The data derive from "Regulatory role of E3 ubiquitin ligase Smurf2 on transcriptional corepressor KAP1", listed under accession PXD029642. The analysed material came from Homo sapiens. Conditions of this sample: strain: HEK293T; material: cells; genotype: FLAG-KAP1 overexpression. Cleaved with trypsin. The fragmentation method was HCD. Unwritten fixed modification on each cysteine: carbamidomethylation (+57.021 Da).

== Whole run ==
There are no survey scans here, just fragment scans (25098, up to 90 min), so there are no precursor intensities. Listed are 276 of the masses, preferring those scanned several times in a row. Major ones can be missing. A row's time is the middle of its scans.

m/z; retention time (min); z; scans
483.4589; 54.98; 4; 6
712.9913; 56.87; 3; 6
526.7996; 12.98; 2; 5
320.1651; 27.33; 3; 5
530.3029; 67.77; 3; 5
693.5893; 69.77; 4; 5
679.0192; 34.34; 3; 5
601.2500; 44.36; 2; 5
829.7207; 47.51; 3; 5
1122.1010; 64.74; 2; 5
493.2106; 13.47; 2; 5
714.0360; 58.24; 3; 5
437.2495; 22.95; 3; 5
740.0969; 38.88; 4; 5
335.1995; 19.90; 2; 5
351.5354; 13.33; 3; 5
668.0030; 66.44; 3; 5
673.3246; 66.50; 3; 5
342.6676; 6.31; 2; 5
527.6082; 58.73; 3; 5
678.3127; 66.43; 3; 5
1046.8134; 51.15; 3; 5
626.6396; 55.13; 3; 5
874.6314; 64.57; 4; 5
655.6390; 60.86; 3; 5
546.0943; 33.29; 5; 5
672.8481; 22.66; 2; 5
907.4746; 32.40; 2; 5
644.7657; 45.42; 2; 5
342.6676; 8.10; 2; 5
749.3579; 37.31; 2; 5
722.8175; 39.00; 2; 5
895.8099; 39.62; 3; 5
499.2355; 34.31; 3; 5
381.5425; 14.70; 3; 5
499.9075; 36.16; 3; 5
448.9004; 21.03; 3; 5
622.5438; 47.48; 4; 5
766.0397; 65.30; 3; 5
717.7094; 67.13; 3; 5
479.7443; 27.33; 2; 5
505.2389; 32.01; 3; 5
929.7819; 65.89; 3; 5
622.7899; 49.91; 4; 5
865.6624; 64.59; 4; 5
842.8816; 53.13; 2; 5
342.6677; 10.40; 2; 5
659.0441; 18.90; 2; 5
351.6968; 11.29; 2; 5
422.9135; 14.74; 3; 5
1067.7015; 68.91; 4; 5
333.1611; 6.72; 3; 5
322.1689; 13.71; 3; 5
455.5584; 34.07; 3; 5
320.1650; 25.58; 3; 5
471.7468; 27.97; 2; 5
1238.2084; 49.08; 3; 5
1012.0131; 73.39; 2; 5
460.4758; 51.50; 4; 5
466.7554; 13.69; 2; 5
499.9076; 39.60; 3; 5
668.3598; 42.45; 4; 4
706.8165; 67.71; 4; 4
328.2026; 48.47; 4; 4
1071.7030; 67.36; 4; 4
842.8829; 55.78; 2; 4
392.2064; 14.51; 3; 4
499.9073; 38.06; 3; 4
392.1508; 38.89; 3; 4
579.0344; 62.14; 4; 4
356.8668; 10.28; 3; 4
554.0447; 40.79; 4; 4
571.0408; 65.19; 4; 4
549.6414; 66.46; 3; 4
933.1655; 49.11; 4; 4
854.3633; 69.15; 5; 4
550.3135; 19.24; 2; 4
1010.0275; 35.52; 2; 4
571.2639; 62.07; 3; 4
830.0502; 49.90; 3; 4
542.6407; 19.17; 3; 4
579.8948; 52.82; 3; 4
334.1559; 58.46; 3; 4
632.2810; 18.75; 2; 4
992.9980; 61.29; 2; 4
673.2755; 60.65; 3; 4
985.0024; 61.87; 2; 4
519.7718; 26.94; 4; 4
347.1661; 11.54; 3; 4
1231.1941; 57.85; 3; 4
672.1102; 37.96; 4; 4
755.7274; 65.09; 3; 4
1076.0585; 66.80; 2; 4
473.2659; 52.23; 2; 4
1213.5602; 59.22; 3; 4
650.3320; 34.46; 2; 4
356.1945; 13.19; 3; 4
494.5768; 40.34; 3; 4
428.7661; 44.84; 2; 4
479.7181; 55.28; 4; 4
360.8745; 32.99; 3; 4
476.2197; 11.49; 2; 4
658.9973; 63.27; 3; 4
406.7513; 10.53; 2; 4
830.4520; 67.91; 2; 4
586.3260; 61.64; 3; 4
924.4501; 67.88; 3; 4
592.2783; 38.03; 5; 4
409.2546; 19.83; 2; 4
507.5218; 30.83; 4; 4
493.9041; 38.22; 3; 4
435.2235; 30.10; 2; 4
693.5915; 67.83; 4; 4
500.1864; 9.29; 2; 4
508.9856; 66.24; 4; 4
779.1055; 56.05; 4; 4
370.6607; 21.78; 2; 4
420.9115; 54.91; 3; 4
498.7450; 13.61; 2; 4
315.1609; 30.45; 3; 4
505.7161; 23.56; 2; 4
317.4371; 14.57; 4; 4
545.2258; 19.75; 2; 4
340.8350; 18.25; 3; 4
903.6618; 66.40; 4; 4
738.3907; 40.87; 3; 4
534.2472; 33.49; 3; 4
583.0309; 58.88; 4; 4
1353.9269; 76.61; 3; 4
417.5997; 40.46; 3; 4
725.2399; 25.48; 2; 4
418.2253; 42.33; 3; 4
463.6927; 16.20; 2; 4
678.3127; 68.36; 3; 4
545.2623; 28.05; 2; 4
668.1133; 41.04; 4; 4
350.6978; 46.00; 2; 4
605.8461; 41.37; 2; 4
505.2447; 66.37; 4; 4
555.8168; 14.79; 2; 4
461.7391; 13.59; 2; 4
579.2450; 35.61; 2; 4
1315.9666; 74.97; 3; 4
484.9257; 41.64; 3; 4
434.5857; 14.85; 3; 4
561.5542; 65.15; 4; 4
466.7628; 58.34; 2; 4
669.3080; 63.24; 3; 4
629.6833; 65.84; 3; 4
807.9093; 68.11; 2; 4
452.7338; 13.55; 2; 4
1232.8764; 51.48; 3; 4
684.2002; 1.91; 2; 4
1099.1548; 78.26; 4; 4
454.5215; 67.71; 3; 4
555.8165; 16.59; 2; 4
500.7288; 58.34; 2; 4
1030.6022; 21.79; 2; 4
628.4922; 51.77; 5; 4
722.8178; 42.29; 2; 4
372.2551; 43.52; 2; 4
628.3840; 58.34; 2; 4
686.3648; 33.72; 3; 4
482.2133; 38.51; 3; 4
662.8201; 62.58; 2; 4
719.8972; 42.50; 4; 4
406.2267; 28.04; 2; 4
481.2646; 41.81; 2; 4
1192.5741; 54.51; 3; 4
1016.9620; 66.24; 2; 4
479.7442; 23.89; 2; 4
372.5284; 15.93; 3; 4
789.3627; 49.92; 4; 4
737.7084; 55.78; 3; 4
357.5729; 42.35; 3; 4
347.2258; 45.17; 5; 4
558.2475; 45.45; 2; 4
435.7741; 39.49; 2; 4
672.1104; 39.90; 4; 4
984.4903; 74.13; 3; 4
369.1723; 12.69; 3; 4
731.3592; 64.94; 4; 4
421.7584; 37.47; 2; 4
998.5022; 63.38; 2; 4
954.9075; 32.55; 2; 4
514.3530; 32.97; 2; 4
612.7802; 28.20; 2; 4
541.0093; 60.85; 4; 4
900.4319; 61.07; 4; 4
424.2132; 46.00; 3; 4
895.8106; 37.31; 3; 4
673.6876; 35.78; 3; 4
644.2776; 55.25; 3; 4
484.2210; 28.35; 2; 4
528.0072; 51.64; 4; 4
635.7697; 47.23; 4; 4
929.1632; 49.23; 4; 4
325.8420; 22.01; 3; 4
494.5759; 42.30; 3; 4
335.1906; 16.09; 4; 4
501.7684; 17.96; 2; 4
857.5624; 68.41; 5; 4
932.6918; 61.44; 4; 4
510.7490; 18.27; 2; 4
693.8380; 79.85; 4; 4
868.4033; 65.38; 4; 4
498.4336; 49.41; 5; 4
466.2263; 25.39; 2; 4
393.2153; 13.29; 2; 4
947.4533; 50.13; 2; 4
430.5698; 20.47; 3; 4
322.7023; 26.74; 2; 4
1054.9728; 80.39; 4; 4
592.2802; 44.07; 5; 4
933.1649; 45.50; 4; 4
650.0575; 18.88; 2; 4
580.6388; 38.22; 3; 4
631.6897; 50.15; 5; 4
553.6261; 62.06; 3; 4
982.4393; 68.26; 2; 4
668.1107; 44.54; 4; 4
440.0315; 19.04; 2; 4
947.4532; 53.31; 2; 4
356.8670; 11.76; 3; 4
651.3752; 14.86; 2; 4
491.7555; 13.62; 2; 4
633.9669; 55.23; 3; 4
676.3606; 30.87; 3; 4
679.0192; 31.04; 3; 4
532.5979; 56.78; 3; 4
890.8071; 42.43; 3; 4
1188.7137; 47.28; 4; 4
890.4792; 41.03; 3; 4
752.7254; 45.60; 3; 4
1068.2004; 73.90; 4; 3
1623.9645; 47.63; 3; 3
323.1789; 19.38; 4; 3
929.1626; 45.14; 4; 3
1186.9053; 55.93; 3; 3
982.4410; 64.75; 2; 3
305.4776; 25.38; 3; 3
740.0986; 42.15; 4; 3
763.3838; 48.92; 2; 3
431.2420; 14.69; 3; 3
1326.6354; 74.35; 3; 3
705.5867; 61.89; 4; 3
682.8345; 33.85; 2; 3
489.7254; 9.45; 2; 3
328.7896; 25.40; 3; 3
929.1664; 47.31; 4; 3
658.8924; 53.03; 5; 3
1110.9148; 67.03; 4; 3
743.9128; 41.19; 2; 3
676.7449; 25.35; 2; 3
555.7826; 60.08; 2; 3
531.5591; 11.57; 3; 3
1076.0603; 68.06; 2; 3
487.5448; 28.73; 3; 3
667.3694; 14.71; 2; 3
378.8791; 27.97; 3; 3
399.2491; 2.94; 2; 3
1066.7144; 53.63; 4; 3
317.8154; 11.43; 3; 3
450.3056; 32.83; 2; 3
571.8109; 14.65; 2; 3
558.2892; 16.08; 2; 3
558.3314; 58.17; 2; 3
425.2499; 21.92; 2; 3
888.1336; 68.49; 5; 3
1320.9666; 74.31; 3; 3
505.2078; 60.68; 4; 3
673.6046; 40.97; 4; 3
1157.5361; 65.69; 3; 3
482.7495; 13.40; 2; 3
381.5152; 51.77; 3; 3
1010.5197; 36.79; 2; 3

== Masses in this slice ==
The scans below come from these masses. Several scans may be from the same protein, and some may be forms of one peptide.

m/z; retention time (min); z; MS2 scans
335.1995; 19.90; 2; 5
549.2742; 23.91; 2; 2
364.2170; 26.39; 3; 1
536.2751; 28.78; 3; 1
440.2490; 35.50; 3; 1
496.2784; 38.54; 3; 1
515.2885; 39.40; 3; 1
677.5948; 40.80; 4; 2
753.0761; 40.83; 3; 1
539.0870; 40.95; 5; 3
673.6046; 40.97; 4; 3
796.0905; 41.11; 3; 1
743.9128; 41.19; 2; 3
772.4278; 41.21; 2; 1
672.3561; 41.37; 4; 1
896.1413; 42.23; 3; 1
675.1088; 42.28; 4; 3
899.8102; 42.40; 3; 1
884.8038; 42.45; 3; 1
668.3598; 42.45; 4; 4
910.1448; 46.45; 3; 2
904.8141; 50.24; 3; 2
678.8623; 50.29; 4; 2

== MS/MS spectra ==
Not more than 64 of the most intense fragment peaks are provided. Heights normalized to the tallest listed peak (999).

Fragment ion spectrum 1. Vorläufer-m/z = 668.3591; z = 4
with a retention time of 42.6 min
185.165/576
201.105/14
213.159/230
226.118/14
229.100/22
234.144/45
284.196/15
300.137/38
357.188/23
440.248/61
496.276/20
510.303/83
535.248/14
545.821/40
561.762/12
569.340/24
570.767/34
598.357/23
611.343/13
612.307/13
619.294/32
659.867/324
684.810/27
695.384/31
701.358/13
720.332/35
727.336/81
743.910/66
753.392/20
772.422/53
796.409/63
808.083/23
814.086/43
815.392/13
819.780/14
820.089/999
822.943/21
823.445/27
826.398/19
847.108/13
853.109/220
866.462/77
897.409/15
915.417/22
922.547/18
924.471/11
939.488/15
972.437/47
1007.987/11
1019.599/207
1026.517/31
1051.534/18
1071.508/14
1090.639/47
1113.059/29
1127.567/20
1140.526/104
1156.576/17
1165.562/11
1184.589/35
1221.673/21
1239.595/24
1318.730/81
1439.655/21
Marked peaks:
y25³⁺ 820.09
a2 185.17
y13²⁺ 659.87
b2 213.16
y26³⁺ 853.11
y10 1019.60
y10²⁺ 510.30
y13 1318.73
y18²⁺ 866.46
y15²⁺ 743.91
y24³⁺ 796.41
y13³⁺ 440.25
y16²⁺ 772.42
y11 1090.64
y2 234.14
y11²⁺ 545.82
internal APM 300.14
b12 1184.59
y14²⁺ 695.38
b10 1026.52
y17²⁺+i 823.45
b5 569.34
y6 598.36
internal AER 357.19
internal PM 229.10
y17²⁺ 822.94
y12 1221.67
y15³⁺ 496.28
y23³⁺ 753.39
b11 1127.57
b17²⁺ 826.40
y22²⁺ 1051.53
y9 922.55
b9 939.49
b3 284.20
internal PM-CO 201.11
internal GPA 226.12
y12²⁺ 611.34
y22³⁺ 701.36
Matches:
1. IVAERPGTN(deam)STGPAPMAPPRAPGPLSK [0.95]

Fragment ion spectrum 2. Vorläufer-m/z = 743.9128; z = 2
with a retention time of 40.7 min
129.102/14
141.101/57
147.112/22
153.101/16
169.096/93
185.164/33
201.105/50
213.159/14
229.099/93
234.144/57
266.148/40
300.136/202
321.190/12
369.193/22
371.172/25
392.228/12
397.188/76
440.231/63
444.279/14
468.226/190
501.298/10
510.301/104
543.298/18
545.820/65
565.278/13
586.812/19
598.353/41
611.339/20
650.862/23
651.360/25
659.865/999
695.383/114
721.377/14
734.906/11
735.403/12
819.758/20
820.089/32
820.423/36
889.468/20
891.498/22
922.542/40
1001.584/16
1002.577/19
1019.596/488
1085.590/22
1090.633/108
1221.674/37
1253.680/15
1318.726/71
Relative to scan 1, the neutral mass is about 1183.60 Da lighter. The peaks in common include scan 1's y10²⁺, y11, y11²⁺, y12, y12²⁺, y13, y13²⁺ and y14²⁺.
Marked peaks:
y13²⁺ 659.87
y10 1019.60
internal APM 300.14
b5 468.23
y14²⁺ 695.38
y11 1090.63
y10²⁺ 510.30
b2 169.10
internal PM 229.10
b4 397.19
y13 1318.73
y11²⁺ 545.82
a5 440.23
y2 234.14
a2 141.10
internal PM-CO 201.11
y6 598.35
b3 266.15
y9 922.54
y12 1221.67
y13-H2O²⁺+i 651.36
internal APMA 371.17
y13-H2O²⁺ 650.86
a4 369.19
y1 147.11
b9 889.47
y12²⁺ 611.34
y10-NH3 1002.58
y10-H2O 1001.58
b13 1253.68
y4 444.28
y1-H2O 129.10
b6 565.28
p-NH3²⁺ 735.40
p-H2O²⁺ 734.91
y5 501.30
Matches:
1. PAPMAPPRAPGPLSK [0.99]

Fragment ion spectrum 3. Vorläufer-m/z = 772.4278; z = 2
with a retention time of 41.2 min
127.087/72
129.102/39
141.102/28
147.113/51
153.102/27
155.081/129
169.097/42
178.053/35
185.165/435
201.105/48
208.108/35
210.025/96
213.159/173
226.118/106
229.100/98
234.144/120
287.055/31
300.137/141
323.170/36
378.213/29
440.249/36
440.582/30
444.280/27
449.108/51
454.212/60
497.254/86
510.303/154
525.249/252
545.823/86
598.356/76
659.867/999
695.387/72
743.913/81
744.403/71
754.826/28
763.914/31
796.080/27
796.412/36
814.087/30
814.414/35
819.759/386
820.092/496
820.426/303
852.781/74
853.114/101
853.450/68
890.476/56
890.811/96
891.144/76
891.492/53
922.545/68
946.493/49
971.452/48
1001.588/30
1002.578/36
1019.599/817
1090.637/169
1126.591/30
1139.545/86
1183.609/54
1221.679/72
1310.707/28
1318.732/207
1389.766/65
Against scan 2, the neutral mass is about 57.03 Da heavier. Recurring here: scan 2's y10, y10²⁺, y11, y11²⁺, y12, y13, y13²⁺ and y14²⁺. Shifted by that mass: that scan's b3 to 323.17 (b4 here), b4 to 454.21 (b5 here), b5 to 525.25 (b6 here), b9 to 946.49 (b10 here), b13 to 1310.71 (b14 here).
Marked peaks:
y13²⁺ 659.87
y10 1019.60
b6 525.25
y13 1318.73
y11 1090.64
y10²⁺ 510.30
internal APM 300.14
b2 155.08
y2 234.14
b3 226.12
internal PM 229.10
y11²⁺ 545.82
a6 497.25
y15²⁺ 743.91
y6 598.36
y14²⁺ 695.39
y12 1221.68
a2 127.09
y9 922.55
y14 1389.77
b5 454.21
y1 147.11
b10 946.49
internal PM-CO 201.11
internal PA 169.10
y1-H2O 129.10
b4 323.17
y10-NH3 1002.58
b3-H2O 208.11
p-NH3²⁺ 763.91
y10-H2O 1001.59
b14 1310.71
internal PA-CO 141.10
y4 444.28
Matches:
1. GPAPMAPPRAPGPLSK [0.99]

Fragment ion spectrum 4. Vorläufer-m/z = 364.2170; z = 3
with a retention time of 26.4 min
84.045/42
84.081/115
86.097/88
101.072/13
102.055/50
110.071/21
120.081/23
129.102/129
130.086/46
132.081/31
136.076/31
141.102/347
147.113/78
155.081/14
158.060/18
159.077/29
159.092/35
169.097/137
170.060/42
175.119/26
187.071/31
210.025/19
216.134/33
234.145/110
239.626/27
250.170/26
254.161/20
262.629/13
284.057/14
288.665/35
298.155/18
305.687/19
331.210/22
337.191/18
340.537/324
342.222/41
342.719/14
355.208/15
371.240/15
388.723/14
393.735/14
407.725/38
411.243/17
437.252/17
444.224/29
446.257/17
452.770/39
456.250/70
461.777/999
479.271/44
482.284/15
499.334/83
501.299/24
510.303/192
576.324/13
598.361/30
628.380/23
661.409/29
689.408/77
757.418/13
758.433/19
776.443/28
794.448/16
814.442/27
Relative to scan 2, this peptide measures about 396.18 Da lighter. The peaks in common include scan 2's y1, y2, y5, y6 and y10²⁺. Moved by the same mass, divided by the ion's charge: scan 2's b6 to 169.10 (b2 here), y13²⁺ to 461.78 (y9²⁺ here).
Marked peaks:
y9²⁺ 461.78
a2 141.10
y10³⁺ 340.54
y10²⁺ 510.30
b2 169.10
y1-H2O 129.10
imm K-NH3 84.08
y2 234.15
imm L/I 86.10
y1 147.11
y1-NH3 130.09
internal PRAPG 479.27
y9-H2O²⁺ 452.77
y2-H2O 216.13
y6 598.36
y5 501.30
internal PR 254.16
internal PG 155.08
internal PPRAPG 576.32
Matches:
1. APPRAPGPLSK [0.99]

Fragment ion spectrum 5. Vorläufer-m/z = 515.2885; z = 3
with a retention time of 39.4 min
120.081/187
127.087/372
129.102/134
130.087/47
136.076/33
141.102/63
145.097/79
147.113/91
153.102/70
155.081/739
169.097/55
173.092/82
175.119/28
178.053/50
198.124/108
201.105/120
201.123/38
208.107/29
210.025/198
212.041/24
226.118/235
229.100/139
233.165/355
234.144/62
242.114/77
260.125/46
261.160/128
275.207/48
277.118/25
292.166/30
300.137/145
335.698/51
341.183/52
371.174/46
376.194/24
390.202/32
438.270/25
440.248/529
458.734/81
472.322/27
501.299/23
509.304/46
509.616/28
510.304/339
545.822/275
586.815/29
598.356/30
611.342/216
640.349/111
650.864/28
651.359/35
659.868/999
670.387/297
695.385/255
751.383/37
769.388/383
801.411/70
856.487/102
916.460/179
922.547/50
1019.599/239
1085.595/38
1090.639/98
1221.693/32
The same neutral mass as scan 3, in a different charge state, but 2 min earlier. The peaks in common include scan 3's y6, y9, y10, y10²⁺, y11, y11²⁺, y13²⁺ and y14²⁺.
Marked peaks:
y13²⁺ 659.87
b2 155.08
y13³⁺ 440.25
a2 127.09
y10²⁺ 510.30
y11²⁺ 545.82
y14²⁺ 695.39
y10 1019.60
b3 226.12
y12²⁺ 611.34
internal APM 300.14
internal PM 229.10
y1-H2O 129.10
internal PM-CO 201.11
a3 198.12
y11 1090.64
y1 147.11
internal PA-CO 141.10
y2 234.14
internal PA 169.10
y9 922.55
y1-NH3 130.09
internal APMA 371.17
internal LS 201.12
y13-NH3²⁺ 651.36
y6 598.36
b3-H2O 208.11
y13-H2O²⁺ 650.86
y5 501.30
Matches:
1. GPAPMAPPRAPGPLSK [0.99]

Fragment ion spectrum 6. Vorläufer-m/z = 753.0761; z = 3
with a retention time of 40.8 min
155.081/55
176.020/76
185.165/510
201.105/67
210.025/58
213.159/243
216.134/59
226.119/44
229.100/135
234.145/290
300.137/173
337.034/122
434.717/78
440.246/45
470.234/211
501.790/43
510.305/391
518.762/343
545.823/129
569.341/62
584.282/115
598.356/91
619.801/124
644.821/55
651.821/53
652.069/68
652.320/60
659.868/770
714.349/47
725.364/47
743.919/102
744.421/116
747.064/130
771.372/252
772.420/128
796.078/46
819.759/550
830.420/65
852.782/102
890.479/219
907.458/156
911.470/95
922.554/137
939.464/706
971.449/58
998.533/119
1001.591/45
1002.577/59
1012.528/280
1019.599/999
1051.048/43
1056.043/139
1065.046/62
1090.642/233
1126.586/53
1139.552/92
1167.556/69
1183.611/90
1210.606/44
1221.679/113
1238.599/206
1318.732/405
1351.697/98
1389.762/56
Compared with scan 5, the neutral mass is about 713.36 Da heavier. Recurring here: scan 5's y2, y6, y9, y10, y10²⁺, y11, y11²⁺ and y13²⁺. Moved by the same mass: that scan's b3 to 939.46 (b10 here).
Marked peaks:
y10 1019.60
y13²⁺ 659.87
b10 939.46
y13 1318.73
y10²⁺ 510.31
b11²⁺ 518.76
y2 234.15
b21²⁺ 1012.53
b8 771.37
y11 1090.64
b10²⁺ 470.23
b13 1238.60
internal APM 300.14
b19²⁺ 907.46
b22²⁺ 1056.04
y9 922.55
internal PM 229.10
p-H2O³⁺ 747.06
y11²⁺ 545.82
y16²⁺ 772.42
b13²⁺ 619.80
y15²⁺+i 744.42
b12²⁺ 584.28
y12 1221.68
y15²⁺ 743.92
a10 911.47
y6 598.36
b9²⁺ 434.72
b12 1167.56
internal PM-CO 201.11
b17²⁺ 830.42
y2-H2O 216.13
y10-NH3 1002.58
y14 1389.76
internal PG 155.08
b7 714.35
y10-H2O 1001.59
internal GPA 226.12
a13 1210.61
y22²⁺ 1051.05
y10-NH3²⁺ 501.79
Matches:
1. RPGTNSTGPAPMAPPRAPGPLSK [0.90]

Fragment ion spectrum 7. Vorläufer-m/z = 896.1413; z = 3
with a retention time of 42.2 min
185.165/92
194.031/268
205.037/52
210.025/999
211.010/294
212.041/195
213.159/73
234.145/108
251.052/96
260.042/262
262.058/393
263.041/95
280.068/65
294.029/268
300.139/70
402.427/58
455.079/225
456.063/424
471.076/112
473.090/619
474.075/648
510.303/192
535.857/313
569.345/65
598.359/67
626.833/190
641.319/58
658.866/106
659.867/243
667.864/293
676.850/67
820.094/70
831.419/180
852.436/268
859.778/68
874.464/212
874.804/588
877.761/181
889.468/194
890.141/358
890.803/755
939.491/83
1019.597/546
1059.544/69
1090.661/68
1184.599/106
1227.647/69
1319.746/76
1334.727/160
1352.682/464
Relative to scan 1, the neutral mass is about 15.99 Da heavier. Recurring here: scan 1's b2, b5, b9, b12, y2, y6, y10 and y10²⁺. Moved by the same mass, divided by the ion's charge: that scan's y13 to 1334.73, y13²⁺ to 667.86, y18²⁺ to 874.46, y22²⁺ to 1059.54.
Marked peaks:
p-CH4SO³⁺ 874.80
y10 1019.60
b14 1352.68
p-H2O³⁺ 890.14
y13²⁺ 667.86
y18²⁺ 874.46
y10²⁺ 510.30
y13 1334.73
y2 234.15
b12 1184.60
y13-H2O²⁺ 658.87
a2 185.17
b9 939.49
b2 213.16
y22²⁺ 1059.54
y6 598.36
b14²⁺ 676.85
b5 569.35
b13²⁺ 641.32
Matches:
1. IVAERPGTN(deam)STGPAPM(ox)APPRAPGPLSK [0.80]
2. IVAERPGTN(deam)STGPAP(ox)MAPPRAPGPLSK [0.05]
3. other [0.15]

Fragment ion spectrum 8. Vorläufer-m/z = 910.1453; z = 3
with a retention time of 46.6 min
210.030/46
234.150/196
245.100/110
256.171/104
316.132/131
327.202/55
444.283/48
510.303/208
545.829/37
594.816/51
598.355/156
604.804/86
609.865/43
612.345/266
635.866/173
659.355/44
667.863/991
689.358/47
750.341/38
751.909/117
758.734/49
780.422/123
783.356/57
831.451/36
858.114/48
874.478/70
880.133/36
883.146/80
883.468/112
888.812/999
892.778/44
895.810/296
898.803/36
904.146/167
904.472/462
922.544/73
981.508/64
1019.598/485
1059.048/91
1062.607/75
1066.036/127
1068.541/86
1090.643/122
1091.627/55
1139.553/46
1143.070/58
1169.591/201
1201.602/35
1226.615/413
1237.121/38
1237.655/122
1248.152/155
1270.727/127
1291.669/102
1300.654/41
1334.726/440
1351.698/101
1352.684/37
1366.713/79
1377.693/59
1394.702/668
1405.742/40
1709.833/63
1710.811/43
Relative to scan 1, this peptide measures about 58.01 Da heavier. Shared peaks include scan 1's y6, y9, y10, y10²⁺, y11 and y11²⁺.
Marked peaks:
p-CH4SO³⁺ 888.81
y13²⁺ 667.86
b14 1394.70
y10 1019.60
p-NH3³⁺ 904.47
y13 1334.73
b12 1226.62
b5 612.35
y10²⁺ 510.30
b11 1169.59
y13-CH4SO²⁺ 635.87
p-H2O³⁺ 904.15
y6 598.36
b25²⁺ 1248.15
internal APM(ox) 316.13
b21²⁺ 1066.04
y13-CH4SO 1270.73
y16²⁺ 780.42
y11 1090.64
y12 1237.66
y15²⁺ 751.91
b26²⁺ 1291.67
y22²⁺ 1059.05
b12-H2O²⁺ 604.80
b10 1068.54
a14 1366.71
y9 922.54
y18²⁺ 874.48
b9 981.51
b17 1709.83
b14-NH3 1377.69
b23²⁺ 1143.07
b3 327.20
y26³⁺ 858.11
y4 444.28
y13-NH3²⁺ 659.36
y14 1405.74
y25²⁺ 1237.12
y11²⁺ 545.83
y24²⁺ 1201.60
Matches:
1. (carb)-IVAERPGTNSTGPAPM(ox)APPRAPGPLSK [0.70]
2. other [0.30]

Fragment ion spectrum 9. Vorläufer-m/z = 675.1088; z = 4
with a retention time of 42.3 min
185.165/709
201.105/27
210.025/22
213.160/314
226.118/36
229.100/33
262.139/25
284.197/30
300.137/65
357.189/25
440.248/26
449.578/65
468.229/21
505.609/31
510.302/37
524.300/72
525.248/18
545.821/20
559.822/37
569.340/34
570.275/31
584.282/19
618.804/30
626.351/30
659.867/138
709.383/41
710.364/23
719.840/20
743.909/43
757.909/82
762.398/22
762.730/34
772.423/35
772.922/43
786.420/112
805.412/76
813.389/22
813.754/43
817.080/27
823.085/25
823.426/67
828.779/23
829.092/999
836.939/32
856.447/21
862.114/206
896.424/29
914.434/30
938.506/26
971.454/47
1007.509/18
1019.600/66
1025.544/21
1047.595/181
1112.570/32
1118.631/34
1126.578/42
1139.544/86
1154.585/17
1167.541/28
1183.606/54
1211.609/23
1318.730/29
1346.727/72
Against scan 1, this peptide measures about 27.00 Da heavier. Shared peaks include that scan's b2, b3 and b5. Shifted by that mass, divided by the ion's charge: that scan's y22³⁺ to 710.36, y23³⁺ to 762.40, y24³⁺ to 805.41, y25³⁺ to 829.09, y26³⁺ to 862.11.
Marked peaks:
y25³⁺ 829.09
a2 185.17
b2 213.16
y26³⁺ 862.11
y10 1047.60
y16²⁺ 786.42
y15²⁺ 757.91
y24³⁺ 805.41
y13 1346.73
y10²⁺ 524.30
internal APM 300.14
y13³⁺ 449.58
b12 1183.61
b11 1126.58
y14²⁺ 709.38
y11²⁺ 559.82
internal GPA 226.12
y11 1118.63
b5 569.34
y23³⁺+i 762.73
internal PM 229.10
y17²⁺ 836.94
y15³⁺ 505.61
b3 284.20
y6 626.35
internal PM-CO 201.11
b9 938.51
y2 262.14
internal AER 357.19
y22³⁺ 710.36
y23³⁺ 762.40
internal PAPMA 468.23
b10 1025.54
Matches:
1. IVAERPGTNSTGPAPMAPPRAPGPLS(fo)K [0.90]

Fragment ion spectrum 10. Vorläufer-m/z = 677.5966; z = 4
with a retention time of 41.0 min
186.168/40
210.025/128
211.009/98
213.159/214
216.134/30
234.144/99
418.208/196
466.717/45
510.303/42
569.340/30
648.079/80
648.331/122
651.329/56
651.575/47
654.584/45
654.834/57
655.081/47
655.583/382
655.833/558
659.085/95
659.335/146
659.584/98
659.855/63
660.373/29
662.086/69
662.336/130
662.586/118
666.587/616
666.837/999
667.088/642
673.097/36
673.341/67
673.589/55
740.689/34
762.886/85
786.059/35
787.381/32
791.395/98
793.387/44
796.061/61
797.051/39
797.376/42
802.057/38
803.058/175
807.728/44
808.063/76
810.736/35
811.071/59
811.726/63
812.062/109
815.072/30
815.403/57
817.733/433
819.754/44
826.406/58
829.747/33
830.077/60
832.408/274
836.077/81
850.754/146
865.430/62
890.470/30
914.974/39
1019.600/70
Marked peaks: nothing assigned
Matches: none found

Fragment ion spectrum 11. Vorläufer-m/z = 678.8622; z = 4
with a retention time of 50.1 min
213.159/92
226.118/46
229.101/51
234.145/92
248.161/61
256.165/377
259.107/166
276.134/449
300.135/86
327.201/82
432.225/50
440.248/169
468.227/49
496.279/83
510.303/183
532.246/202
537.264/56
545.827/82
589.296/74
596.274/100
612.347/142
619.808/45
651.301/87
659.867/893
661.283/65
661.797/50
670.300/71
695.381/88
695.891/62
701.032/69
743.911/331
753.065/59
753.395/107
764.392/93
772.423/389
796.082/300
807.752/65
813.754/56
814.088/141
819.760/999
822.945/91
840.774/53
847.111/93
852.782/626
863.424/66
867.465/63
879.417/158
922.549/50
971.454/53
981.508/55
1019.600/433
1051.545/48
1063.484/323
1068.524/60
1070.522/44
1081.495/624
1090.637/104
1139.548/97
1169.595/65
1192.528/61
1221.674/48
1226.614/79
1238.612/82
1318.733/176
Compared with scan 1, the neutral mass is about 42.01 Da heavier. Shared peaks include that scan's y13, y13²⁺, y13³⁺, y14²⁺, y15²⁺, y15³⁺, y16²⁺ and y17²⁺. Shifted by that mass: scan 1's b9 to 981.51, b11 to 1169.60, b12 to 1226.61.
Marked peaks:
y25³⁺ 819.76
y13²⁺ 659.87
y26³⁺ 852.78
y10 1019.60
y16²⁺ 772.42
b2 256.17
y15²⁺ 743.91
y24³⁺ 796.08
y10²⁺ 510.30
y13 1318.73
y13³⁺ 440.25
b5 612.35
y23³⁺+i 753.40
y11 1090.64
y2 234.15
y17²⁺ 822.95
y14²⁺ 695.38
internal APM 300.14
y15³⁺ 496.28
b3 327.20
y11²⁺ 545.83
b12 1226.61
y22³⁺ 701.03
b11 1169.60
b8 867.47
y23³⁺ 753.07
b9 981.51
internal PM 229.10
y9 922.55
internal PAPMA 468.23
y12 1221.67
internal GPA 226.12
Matches:
1. (carb)-IVAERPGTNSTGPAPMAPPRAPGPLSK [0.70]
2. other [0.30]

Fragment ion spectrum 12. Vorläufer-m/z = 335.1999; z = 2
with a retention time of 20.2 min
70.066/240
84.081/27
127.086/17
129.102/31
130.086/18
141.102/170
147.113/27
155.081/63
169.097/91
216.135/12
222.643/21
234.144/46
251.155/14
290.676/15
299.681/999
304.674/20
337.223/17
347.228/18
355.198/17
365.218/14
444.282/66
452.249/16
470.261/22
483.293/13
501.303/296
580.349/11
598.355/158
Compared with scan 4, this peptide measures about 421.24 Da lighter. Shared peaks include that scan's b2, y1, y2, y5 and y6. Moved by the same mass, divided by the ion's charge: scan 4's y9²⁺ to 251.16 (y5²⁺ here), y10²⁺ to 299.68 (y6²⁺ here).
Marked peaks:
y6²⁺ 299.68
y5 501.30
imm P 70.07
a2 141.10
y6 598.36
b2 169.10
y4 444.28
internal PG 155.08
y2 234.14
y1-H2O 129.10
imm K-NH3 84.08
y1 147.11
y4²⁺ 222.64
y3 347.23
y1-NH3 130.09
internal PG-CO 127.09
internal GPLS 355.20
internal PGPLS 452.25
y6-H2O²⁺ 290.68
y5²⁺ 251.16
internal PGPL 365.22
y5-H2O 483.29
y2-H2O 216.14
y6-H2O 580.35
Matches:
1. APGPLSK [0.99]

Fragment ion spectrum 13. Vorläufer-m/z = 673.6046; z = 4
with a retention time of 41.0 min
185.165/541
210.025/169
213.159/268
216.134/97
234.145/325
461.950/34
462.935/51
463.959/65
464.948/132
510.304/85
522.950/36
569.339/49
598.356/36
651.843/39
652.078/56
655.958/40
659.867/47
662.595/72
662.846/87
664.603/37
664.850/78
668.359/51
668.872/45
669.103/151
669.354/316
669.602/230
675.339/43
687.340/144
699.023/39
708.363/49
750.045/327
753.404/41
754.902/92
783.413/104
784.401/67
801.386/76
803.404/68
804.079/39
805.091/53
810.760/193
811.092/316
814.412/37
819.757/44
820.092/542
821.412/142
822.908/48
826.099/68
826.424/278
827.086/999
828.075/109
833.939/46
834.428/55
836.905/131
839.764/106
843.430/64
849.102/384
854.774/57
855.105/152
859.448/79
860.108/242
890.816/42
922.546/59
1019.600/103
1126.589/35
Marked peaks: nothing assigned
Matches: none found

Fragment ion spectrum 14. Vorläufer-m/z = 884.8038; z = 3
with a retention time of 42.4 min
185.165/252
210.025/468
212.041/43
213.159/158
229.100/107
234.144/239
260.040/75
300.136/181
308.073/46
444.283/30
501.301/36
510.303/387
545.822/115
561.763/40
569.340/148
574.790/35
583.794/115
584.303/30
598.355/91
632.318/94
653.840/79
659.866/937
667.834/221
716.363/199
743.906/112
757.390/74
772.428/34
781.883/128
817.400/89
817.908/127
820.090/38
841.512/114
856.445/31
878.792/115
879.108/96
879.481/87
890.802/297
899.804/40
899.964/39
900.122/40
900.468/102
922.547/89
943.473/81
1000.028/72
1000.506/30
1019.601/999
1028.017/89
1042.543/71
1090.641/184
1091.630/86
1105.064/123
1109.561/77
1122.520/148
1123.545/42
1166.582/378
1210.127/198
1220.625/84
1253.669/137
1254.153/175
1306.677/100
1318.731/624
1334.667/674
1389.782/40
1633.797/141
Against scan 1, the neutral mass is about 18.02 Da lighter. Recurring here: that scan's y10, y10²⁺, y11, y11²⁺, y13, y13²⁺, y15²⁺ and y16²⁺. Moved by the same mass, divided by the ion's charge: that scan's b11 to 1109.56, b12 to 1166.58, b17²⁺ to 817.40, y22²⁺ to 1042.54.
Marked peaks:
y10 1019.60
y13²⁺ 659.87
b14 1334.67
y13 1318.73
y10²⁺ 510.30
b12 1166.58
a2 185.17
y2 234.14
b14²⁺ 667.83
b15²⁺ 716.36
b25²⁺ 1210.13
y11 1090.64
internal APM 300.14
b2 213.16
b5 569.34
b17 1633.80
b16²⁺ 781.88
b17²⁺+i 817.91
b23²⁺ 1105.06
b12²⁺ 583.79
y11²⁺ 545.82
p-H2O³⁺ 878.79
y15²⁺ 743.91
internal PM 229.10
a14 1306.68
b13²⁺ 632.32
y6 598.36
b17²⁺ 817.40
y9 922.55
b21²⁺ 1028.02
y25²⁺ 1220.63
b11 1109.56
y22²⁺ 1042.54
y14 1389.78
y5 501.30
b12-H2O²⁺ 574.79
y16²⁺ 772.43
y4 444.28
Matches:
1. IVAERPGTN(-nh3)STGPAPMAPPRAPGPLSK [0.65]
2. other [0.35]

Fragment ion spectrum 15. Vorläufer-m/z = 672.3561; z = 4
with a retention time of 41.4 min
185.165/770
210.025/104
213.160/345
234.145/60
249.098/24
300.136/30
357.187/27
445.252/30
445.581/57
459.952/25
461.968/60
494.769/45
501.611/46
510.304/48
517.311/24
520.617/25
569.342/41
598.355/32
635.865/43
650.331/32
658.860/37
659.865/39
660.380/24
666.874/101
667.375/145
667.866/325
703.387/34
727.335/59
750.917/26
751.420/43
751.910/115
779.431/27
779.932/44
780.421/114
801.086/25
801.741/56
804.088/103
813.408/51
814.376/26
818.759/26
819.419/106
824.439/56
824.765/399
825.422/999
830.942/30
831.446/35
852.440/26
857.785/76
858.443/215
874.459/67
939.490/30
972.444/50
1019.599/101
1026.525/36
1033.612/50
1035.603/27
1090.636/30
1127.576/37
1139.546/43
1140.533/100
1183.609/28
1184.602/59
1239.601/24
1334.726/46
Relative to scan 1, this peptide measures about 15.99 Da heavier. Recurring here: that scan's b10, b11, b12, y2, y6, y10, y10²⁺ and y11. Shifted by that mass, divided by the ion's charge: that scan's y13 to 1334.73, y13²⁺ to 667.87, y13³⁺ to 445.58, y14²⁺ to 703.39, y15²⁺ to 751.91.
Marked peaks:
y25³⁺ 825.42
a2 185.17
b2 213.16
y13²⁺ 667.87
y26³⁺ 858.44
y15²⁺ 751.91
y16²⁺ 780.42
y10 1019.60
y18²⁺ 874.46
y2 234.15
b12 1184.60
y13³⁺ 445.58
y24³⁺ 801.74
y10²⁺ 510.30
y15³⁺ 501.61
y13 1334.73
y13-CH4SO²⁺ 635.87
b5 569.34
y13-H2O²⁺ 658.86
b11 1127.58
b10 1026.53
y17²⁺+i 831.45
y14²⁺ 703.39
y6 598.36
y11 1090.64
b9 939.49
y17²⁺ 830.94
internal AER 357.19
y16³⁺ 520.62
Matches:
1. IVAERPGTN(deam)STGPAPM(ox)APPRAPGPLSK [0.90]

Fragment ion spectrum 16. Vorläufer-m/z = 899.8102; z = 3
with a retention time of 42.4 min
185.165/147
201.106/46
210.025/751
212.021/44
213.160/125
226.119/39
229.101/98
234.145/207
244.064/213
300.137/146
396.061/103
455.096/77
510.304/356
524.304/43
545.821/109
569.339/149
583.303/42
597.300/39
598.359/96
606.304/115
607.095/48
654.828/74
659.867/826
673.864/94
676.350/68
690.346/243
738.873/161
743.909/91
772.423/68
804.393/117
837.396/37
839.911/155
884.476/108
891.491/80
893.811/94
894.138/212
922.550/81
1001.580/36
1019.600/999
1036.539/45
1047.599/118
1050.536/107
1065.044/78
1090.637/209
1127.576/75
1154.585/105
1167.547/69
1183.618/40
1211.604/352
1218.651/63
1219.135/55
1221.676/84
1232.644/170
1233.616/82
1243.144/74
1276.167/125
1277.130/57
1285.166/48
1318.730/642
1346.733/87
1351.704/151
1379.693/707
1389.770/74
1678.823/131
Marked peaks:
y10 1019.60
y13²⁺ 659.87
b14 1379.69
y13 1318.73
y10²⁺ 510.30
b12 1211.60
b14²⁺ 690.35
p-NH3³⁺ 894.14
y11 1090.64
y2 234.15
b25²⁺ 1232.64
b15²⁺ 738.87
b17²⁺ 839.91
a14 1351.70
b5 569.34
a2 185.17
internal APM 300.14
b17 1678.82
b26²⁺ 1276.17
b2 213.16
b16²⁺ 804.39
b12²⁺ 606.30
y11²⁺ 545.82
b21²⁺ 1050.54
b11 1154.59
internal PM 229.10
y6 598.36
p-H2O³⁺ 893.81
y15²⁺ 743.91
y12 1221.68
y9 922.55
y22²⁺ 1065.04
b23²⁺ 1127.58
y25²⁺ 1243.14
y14 1389.77
b13²⁺ 654.83
y16²⁺ 772.42
internal PM-CO 201.11
internal GPA 226.12
b12-H2O²⁺ 597.30
y10-H2O 1001.58
Matches:
1. IVAERPGTNS(fo)TGPAPMAPPRAPGPLSK [0.30]
2. IVAERPGTNST(fo)GPAPMAPPRAPGPLSK [0.30]
3. IVAERPGT(fo)NSTGPAPMAPPRAPGPLSK [0.25]

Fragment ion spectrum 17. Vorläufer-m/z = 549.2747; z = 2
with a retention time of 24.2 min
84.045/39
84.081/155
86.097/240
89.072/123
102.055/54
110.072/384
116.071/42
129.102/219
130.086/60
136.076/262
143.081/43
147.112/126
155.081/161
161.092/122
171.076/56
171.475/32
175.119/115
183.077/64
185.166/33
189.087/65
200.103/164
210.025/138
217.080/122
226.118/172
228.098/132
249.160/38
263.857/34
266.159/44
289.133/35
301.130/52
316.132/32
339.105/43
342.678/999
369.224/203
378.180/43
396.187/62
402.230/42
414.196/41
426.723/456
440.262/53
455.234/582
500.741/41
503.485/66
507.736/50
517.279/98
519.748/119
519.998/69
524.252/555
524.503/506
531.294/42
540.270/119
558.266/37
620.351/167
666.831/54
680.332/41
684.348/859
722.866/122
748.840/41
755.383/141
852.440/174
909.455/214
Marked peaks:
y6²⁺ 342.68
y6 684.35
y9²⁺ 455.23
y8²⁺ 426.72
y9 909.46
y3 369.22
y8 852.44
internal GPA 226.12
y6-CH4SO 620.35
internal GP 155.08
y7 755.38
b3-H2O 228.10
a2 161.09
p-H2O²⁺ 540.27
y1 175.12
b2 189.09
b5-H2O 396.19
b2-H2O 171.08
y4 440.26
b5 414.20
internal APM(ox) 316.13
Matches:
1. STGPAPM(ox)APPR [0.98]

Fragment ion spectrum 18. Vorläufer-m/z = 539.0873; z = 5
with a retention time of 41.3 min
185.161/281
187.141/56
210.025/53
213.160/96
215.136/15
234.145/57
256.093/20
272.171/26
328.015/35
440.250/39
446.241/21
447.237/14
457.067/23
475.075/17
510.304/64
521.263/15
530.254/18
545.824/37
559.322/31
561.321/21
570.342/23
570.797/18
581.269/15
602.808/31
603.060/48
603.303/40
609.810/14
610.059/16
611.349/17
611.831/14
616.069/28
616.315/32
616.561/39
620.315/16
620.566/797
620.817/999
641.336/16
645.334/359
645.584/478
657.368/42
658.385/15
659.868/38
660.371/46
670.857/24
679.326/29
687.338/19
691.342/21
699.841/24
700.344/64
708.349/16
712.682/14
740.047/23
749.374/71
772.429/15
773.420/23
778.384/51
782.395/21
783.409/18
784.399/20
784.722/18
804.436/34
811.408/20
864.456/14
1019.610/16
Marked peaks:
a2 185.16
b2 213.16
y10²⁺ 510.30
y2 234.15
y13²⁺+i 660.37
b12²⁺ 603.30
y13³⁺ 440.25
y13²⁺ 659.87
y11²⁺ 545.82
b24³⁺ 782.40
b14²⁺ 687.34
y12²⁺ 611.35
y10 1019.61
y16²⁺ 772.43
Matches:
1. IVAERPGTNSTGPAPMAPPRAPGPLSK with a sodium ion in place of a proton (+21.982 Da); the site is not settled [0.40]
2. other [0.60]

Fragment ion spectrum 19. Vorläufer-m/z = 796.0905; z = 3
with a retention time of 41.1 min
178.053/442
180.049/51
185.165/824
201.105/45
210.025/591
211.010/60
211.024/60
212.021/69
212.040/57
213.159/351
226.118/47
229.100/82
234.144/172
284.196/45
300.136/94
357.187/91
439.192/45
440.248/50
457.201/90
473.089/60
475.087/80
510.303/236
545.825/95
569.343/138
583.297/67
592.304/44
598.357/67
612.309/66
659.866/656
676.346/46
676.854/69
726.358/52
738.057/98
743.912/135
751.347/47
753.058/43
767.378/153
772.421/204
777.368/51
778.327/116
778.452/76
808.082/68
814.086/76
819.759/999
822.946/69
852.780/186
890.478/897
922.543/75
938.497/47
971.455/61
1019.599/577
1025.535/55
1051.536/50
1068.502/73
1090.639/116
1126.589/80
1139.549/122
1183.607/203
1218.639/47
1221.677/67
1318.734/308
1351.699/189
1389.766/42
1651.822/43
Against scan 6, the neutral mass is about 129.04 Da heavier. Recurring here: that scan's y11, y11²⁺, y12, y13, y13²⁺, y14, y15²⁺ and y16²⁺. Shifted by that mass: scan 6's b10 to 1068.50 (b11 here).
Marked peaks:
y13²⁺ 659.87
y10 1019.60
y13 1318.73
y10²⁺ 510.30
y16²⁺ 772.42
y2 234.14
y15²⁺ 743.91
y11 1090.64
y11²⁺ 545.83
internal APM 300.14
internal PGTNS 457.20
y9 922.54
b11 1068.50
y17²⁺ 822.95
y12 1221.68
y6 598.36
internal GPA 226.12
y14 1389.77
Matches:
1. ERPGTNSTGPAPMAPPRAPGPLSK [0.90]

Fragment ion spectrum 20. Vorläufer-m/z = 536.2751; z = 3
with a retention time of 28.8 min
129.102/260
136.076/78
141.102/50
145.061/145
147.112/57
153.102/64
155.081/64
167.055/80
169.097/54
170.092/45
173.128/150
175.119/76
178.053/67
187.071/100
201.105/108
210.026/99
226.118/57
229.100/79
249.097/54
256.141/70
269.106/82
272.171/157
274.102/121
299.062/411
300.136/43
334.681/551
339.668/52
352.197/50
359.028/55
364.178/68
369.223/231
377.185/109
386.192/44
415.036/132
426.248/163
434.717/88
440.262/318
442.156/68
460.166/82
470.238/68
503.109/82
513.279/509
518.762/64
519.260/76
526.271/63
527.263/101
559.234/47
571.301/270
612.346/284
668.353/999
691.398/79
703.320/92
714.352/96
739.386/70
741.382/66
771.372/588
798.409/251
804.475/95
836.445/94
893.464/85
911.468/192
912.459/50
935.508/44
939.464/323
Compared with scan 6, this peptide measures about 650.40 Da lighter. Recurring here: scan 6's b7, b8, b9²⁺, b10, b10²⁺ and b11²⁺.
Marked peaks:
y6 668.35
b8 771.37
y6²⁺ 334.68
b10 939.46
y4 440.26
y5 571.30
y3 369.22
a10 911.47
y2 272.17
b8-H2O²⁺ 377.19
internal PM-CO 201.11
b7 714.35
y8 836.45
b9²⁺ 434.72
y9 893.46
internal PM 229.10
y1 175.12
b11²⁺+i 519.26
y7 739.39
b10²⁺ 470.24
internal PG 155.08
b11²⁺ 518.76
b5 526.27
internal GPA 226.12
internal PA 169.10
y3-NH3 352.20
internal PA-CO 141.10
b8²⁺ 386.19
internal APM 300.14
Matches:
1. RPGTNSTGPAPMAPPR [0.99]

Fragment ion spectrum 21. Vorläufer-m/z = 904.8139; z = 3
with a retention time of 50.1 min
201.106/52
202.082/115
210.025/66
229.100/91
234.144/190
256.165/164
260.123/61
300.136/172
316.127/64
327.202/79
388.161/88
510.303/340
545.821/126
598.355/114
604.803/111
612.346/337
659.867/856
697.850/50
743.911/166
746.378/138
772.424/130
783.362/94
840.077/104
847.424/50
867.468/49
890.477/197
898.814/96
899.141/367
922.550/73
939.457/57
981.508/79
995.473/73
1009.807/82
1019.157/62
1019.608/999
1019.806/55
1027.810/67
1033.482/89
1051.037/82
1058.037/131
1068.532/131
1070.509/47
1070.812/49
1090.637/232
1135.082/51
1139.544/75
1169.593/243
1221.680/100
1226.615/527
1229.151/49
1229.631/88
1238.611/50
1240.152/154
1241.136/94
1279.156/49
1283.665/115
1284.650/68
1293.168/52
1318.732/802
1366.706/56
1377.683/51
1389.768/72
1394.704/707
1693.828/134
Against scan 1, the neutral mass is about 42.01 Da heavier. Shared peaks include that scan's y10²⁺, y11, y11²⁺, y12, y13, y13²⁺, y15²⁺ and y16²⁺. Shifted by that mass, divided by the ion's charge: scan 1's b9 to 981.51, b10 to 1068.53, b11 to 1169.59, b12 to 1226.62, b17²⁺ to 847.42.
Marked peaks:
y10 1019.61
y13²⁺ 659.87
y13 1318.73
b14 1394.70
b12 1226.62
p-NH3³⁺ 899.14
y10²⁺ 510.30
b5 612.35
b11 1169.59
y11 1090.64
y2 234.14
internal APM 300.14
y15²⁺ 743.91
b2 256.17
b25²⁺ 1240.15
b15²⁺ 746.38
b17 1693.83
b10 1068.53
b21²⁺ 1058.04
y16²⁺ 772.42
y11²⁺ 545.82
b26²⁺ 1283.67
internal NS 202.08
y6 598.36
b12-H2O²⁺ 604.80
y12 1221.68
p-H2O³⁺ 898.81
internal PM 229.10
y22²⁺ 1051.04
b9 981.51
b3 327.20
y9 922.55
y14 1389.77
a14 1366.71
internal PM-CO 201.11
b14-NH3 1377.68
b23²⁺ 1135.08
b14²⁺ 697.85
b17²⁺ 847.42
y25²⁺ 1229.15
b8 867.47
Matches:
1. (carb)-IVAERPGTNSTGPAPMAPPRAPGPLSK [0.60]
2. other [0.40]

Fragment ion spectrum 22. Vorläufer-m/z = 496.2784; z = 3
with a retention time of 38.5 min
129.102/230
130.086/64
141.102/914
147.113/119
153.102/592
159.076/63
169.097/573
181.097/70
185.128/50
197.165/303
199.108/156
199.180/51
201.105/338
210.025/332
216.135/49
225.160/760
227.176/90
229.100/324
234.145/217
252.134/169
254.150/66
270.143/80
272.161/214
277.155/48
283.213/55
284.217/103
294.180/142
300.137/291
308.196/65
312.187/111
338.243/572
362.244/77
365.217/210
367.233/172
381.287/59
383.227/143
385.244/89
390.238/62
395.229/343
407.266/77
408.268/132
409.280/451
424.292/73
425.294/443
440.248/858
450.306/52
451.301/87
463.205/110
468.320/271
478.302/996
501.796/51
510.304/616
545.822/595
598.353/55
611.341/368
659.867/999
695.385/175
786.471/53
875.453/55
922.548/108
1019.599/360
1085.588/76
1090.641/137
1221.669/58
The same neutral mass as scan 2, in a different charge state, but 2 min earlier. The peaks in common include scan 2's y10, y10²⁺, y11, y11²⁺, y12, y12²⁺, y13²⁺ and y14²⁺.
Marked peaks:
y13²⁺ 659.87
a2 141.10
y13³⁺ 440.25
y10²⁺ 510.30
y11²⁺ 545.82
b2 169.10
y12²⁺ 611.34
y10 1019.60
internal APM 300.14
y1-H2O 129.10
y2 234.15
internal PGPL 365.22
y14²⁺ 695.39
internal PGP 252.13
y11 1090.64
y1 147.11
y9 922.55
y1-NH3 130.09
y12 1221.67
y6 598.35
y10-NH3²⁺ 501.80
y2-H2O 216.14
Matches:
1. PAPMAPPRAPGPLSK [0.99]

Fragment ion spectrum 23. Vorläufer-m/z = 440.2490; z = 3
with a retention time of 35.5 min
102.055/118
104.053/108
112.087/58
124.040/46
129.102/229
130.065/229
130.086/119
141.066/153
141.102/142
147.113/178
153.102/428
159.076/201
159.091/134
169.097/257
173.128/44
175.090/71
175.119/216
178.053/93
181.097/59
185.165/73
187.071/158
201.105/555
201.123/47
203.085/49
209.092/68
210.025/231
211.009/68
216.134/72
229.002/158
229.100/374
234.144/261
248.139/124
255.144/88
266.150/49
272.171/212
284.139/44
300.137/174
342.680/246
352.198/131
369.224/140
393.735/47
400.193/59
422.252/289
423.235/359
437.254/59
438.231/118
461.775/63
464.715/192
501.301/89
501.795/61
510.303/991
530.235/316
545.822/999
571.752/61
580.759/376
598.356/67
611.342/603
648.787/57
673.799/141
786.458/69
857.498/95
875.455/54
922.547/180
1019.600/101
Relative to scan 2, the neutral mass is about 168.09 Da lighter. Shared peaks include that scan's y2, y5, y6, y9, y10, y10²⁺, y11²⁺ and y12²⁺. Moved by the same mass: that scan's b4 to 229.10 (b2 here), b5 to 300.14 (b3 here).
Marked peaks:
y11²⁺ 545.82
y10²⁺ 510.30
y12²⁺ 611.34
a2 201.11
b2 229.10
internal APPR 422.25
y2 234.14
internal AP 169.10
y1-H2O 129.10
y9 922.55
y1 147.11
b3 300.14
internal AP-CO 141.10
y1-NH3 130.09
b9²⁺ 438.23
imm M 104.05
y10 1019.60
y5 501.30
y2-H2O 216.13
internal MA-CO 175.09
y6 598.36
y9²⁺ 461.78
y10-NH3²⁺ 501.80
imm R-NH3 112.09
b9 875.46
internal APP 266.15
internal MA 203.09
internal LS 201.12
internal LS-CO 173.13
Matches:
1. PMAPPRAPGPLSK [0.99]

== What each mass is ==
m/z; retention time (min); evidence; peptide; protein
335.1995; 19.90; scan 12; APGPLSK; TRIM28
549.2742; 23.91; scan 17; STGPAPM(ox)APPR; TRIM28
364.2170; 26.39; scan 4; APPRAPGPLSK; TRIM28
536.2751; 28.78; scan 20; RPGTNSTGPAPMAPPR; TRIM28
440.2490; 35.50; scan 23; PMAPPRAPGPLSK; TRIM28
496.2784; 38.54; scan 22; PAPMAPPRAPGPLSK; TRIM28
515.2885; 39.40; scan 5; GPAPMAPPRAPGPLSK; TRIM28
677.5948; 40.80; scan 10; unassigned; -
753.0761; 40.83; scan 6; RPGTNSTGPAPMAPPRAPGPLSK; TRIM28
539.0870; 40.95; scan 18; IVAERPGTNSTGPAPMAPPRAPGPLSK + a sodium ion in place of a proton (+21.982 Da) (site open) (only a guess); TRIM28, if the peptide is right
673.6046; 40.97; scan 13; unassigned; -
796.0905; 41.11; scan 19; ERPGTNSTGPAPMAPPRAPGPLSK; TRIM28
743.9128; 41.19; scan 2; PAPMAPPRAPGPLSK; TRIM28
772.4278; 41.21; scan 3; GPAPMAPPRAPGPLSK; TRIM28
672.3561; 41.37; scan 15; IVAERPGTN(deam)STGPAPM(ox)APPRAPGPLSK; TRIM28
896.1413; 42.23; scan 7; IVAERPGTN(deam)STGPAPM(ox)APPRAPGPLSK (site uncertain); TRIM28
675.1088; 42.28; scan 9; IVAERPGTNSTGPAPMAPPRAPGPLS(fo)K; TRIM28
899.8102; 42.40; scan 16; IVAERPGTNS(fo)TGPAPMAPPRAPGPLSK (site uncertain); TRIM28
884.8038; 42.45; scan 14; IVAERPGTN(-nh3)STGPAPMAPPRAPGPLSK (uncertain); TRIM28, if the peptide is right
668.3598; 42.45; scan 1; IVAERPGTN(deam)STGPAPMAPPRAPGPLSK; TRIM28
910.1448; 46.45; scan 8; (carb)-IVAERPGTNSTGPAPM(ox)APPRAPGPLSK (uncertain); TRIM28, if the peptide is right
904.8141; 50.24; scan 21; (carb)-IVAERPGTNSTGPAPMAPPRAPGPLSK (uncertain); TRIM28, if the peptide is right
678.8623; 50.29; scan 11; (carb)-IVAERPGTNSTGPAPMAPPRAPGPLSK (uncertain); TRIM28, if the peptide is right

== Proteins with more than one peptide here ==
- Scans 1, 2, 3, 4, 5, 6, 7, 9, 12, 15, 16, 17, 19, 20, 22 and 23: 10 peptides of Transcription intermediary factor 1-beta (TRIM28, Q13263). These scans cover residues 408-434 of its 835 residues. Scans 8, 11, 14, 18 and 21 may belong here too.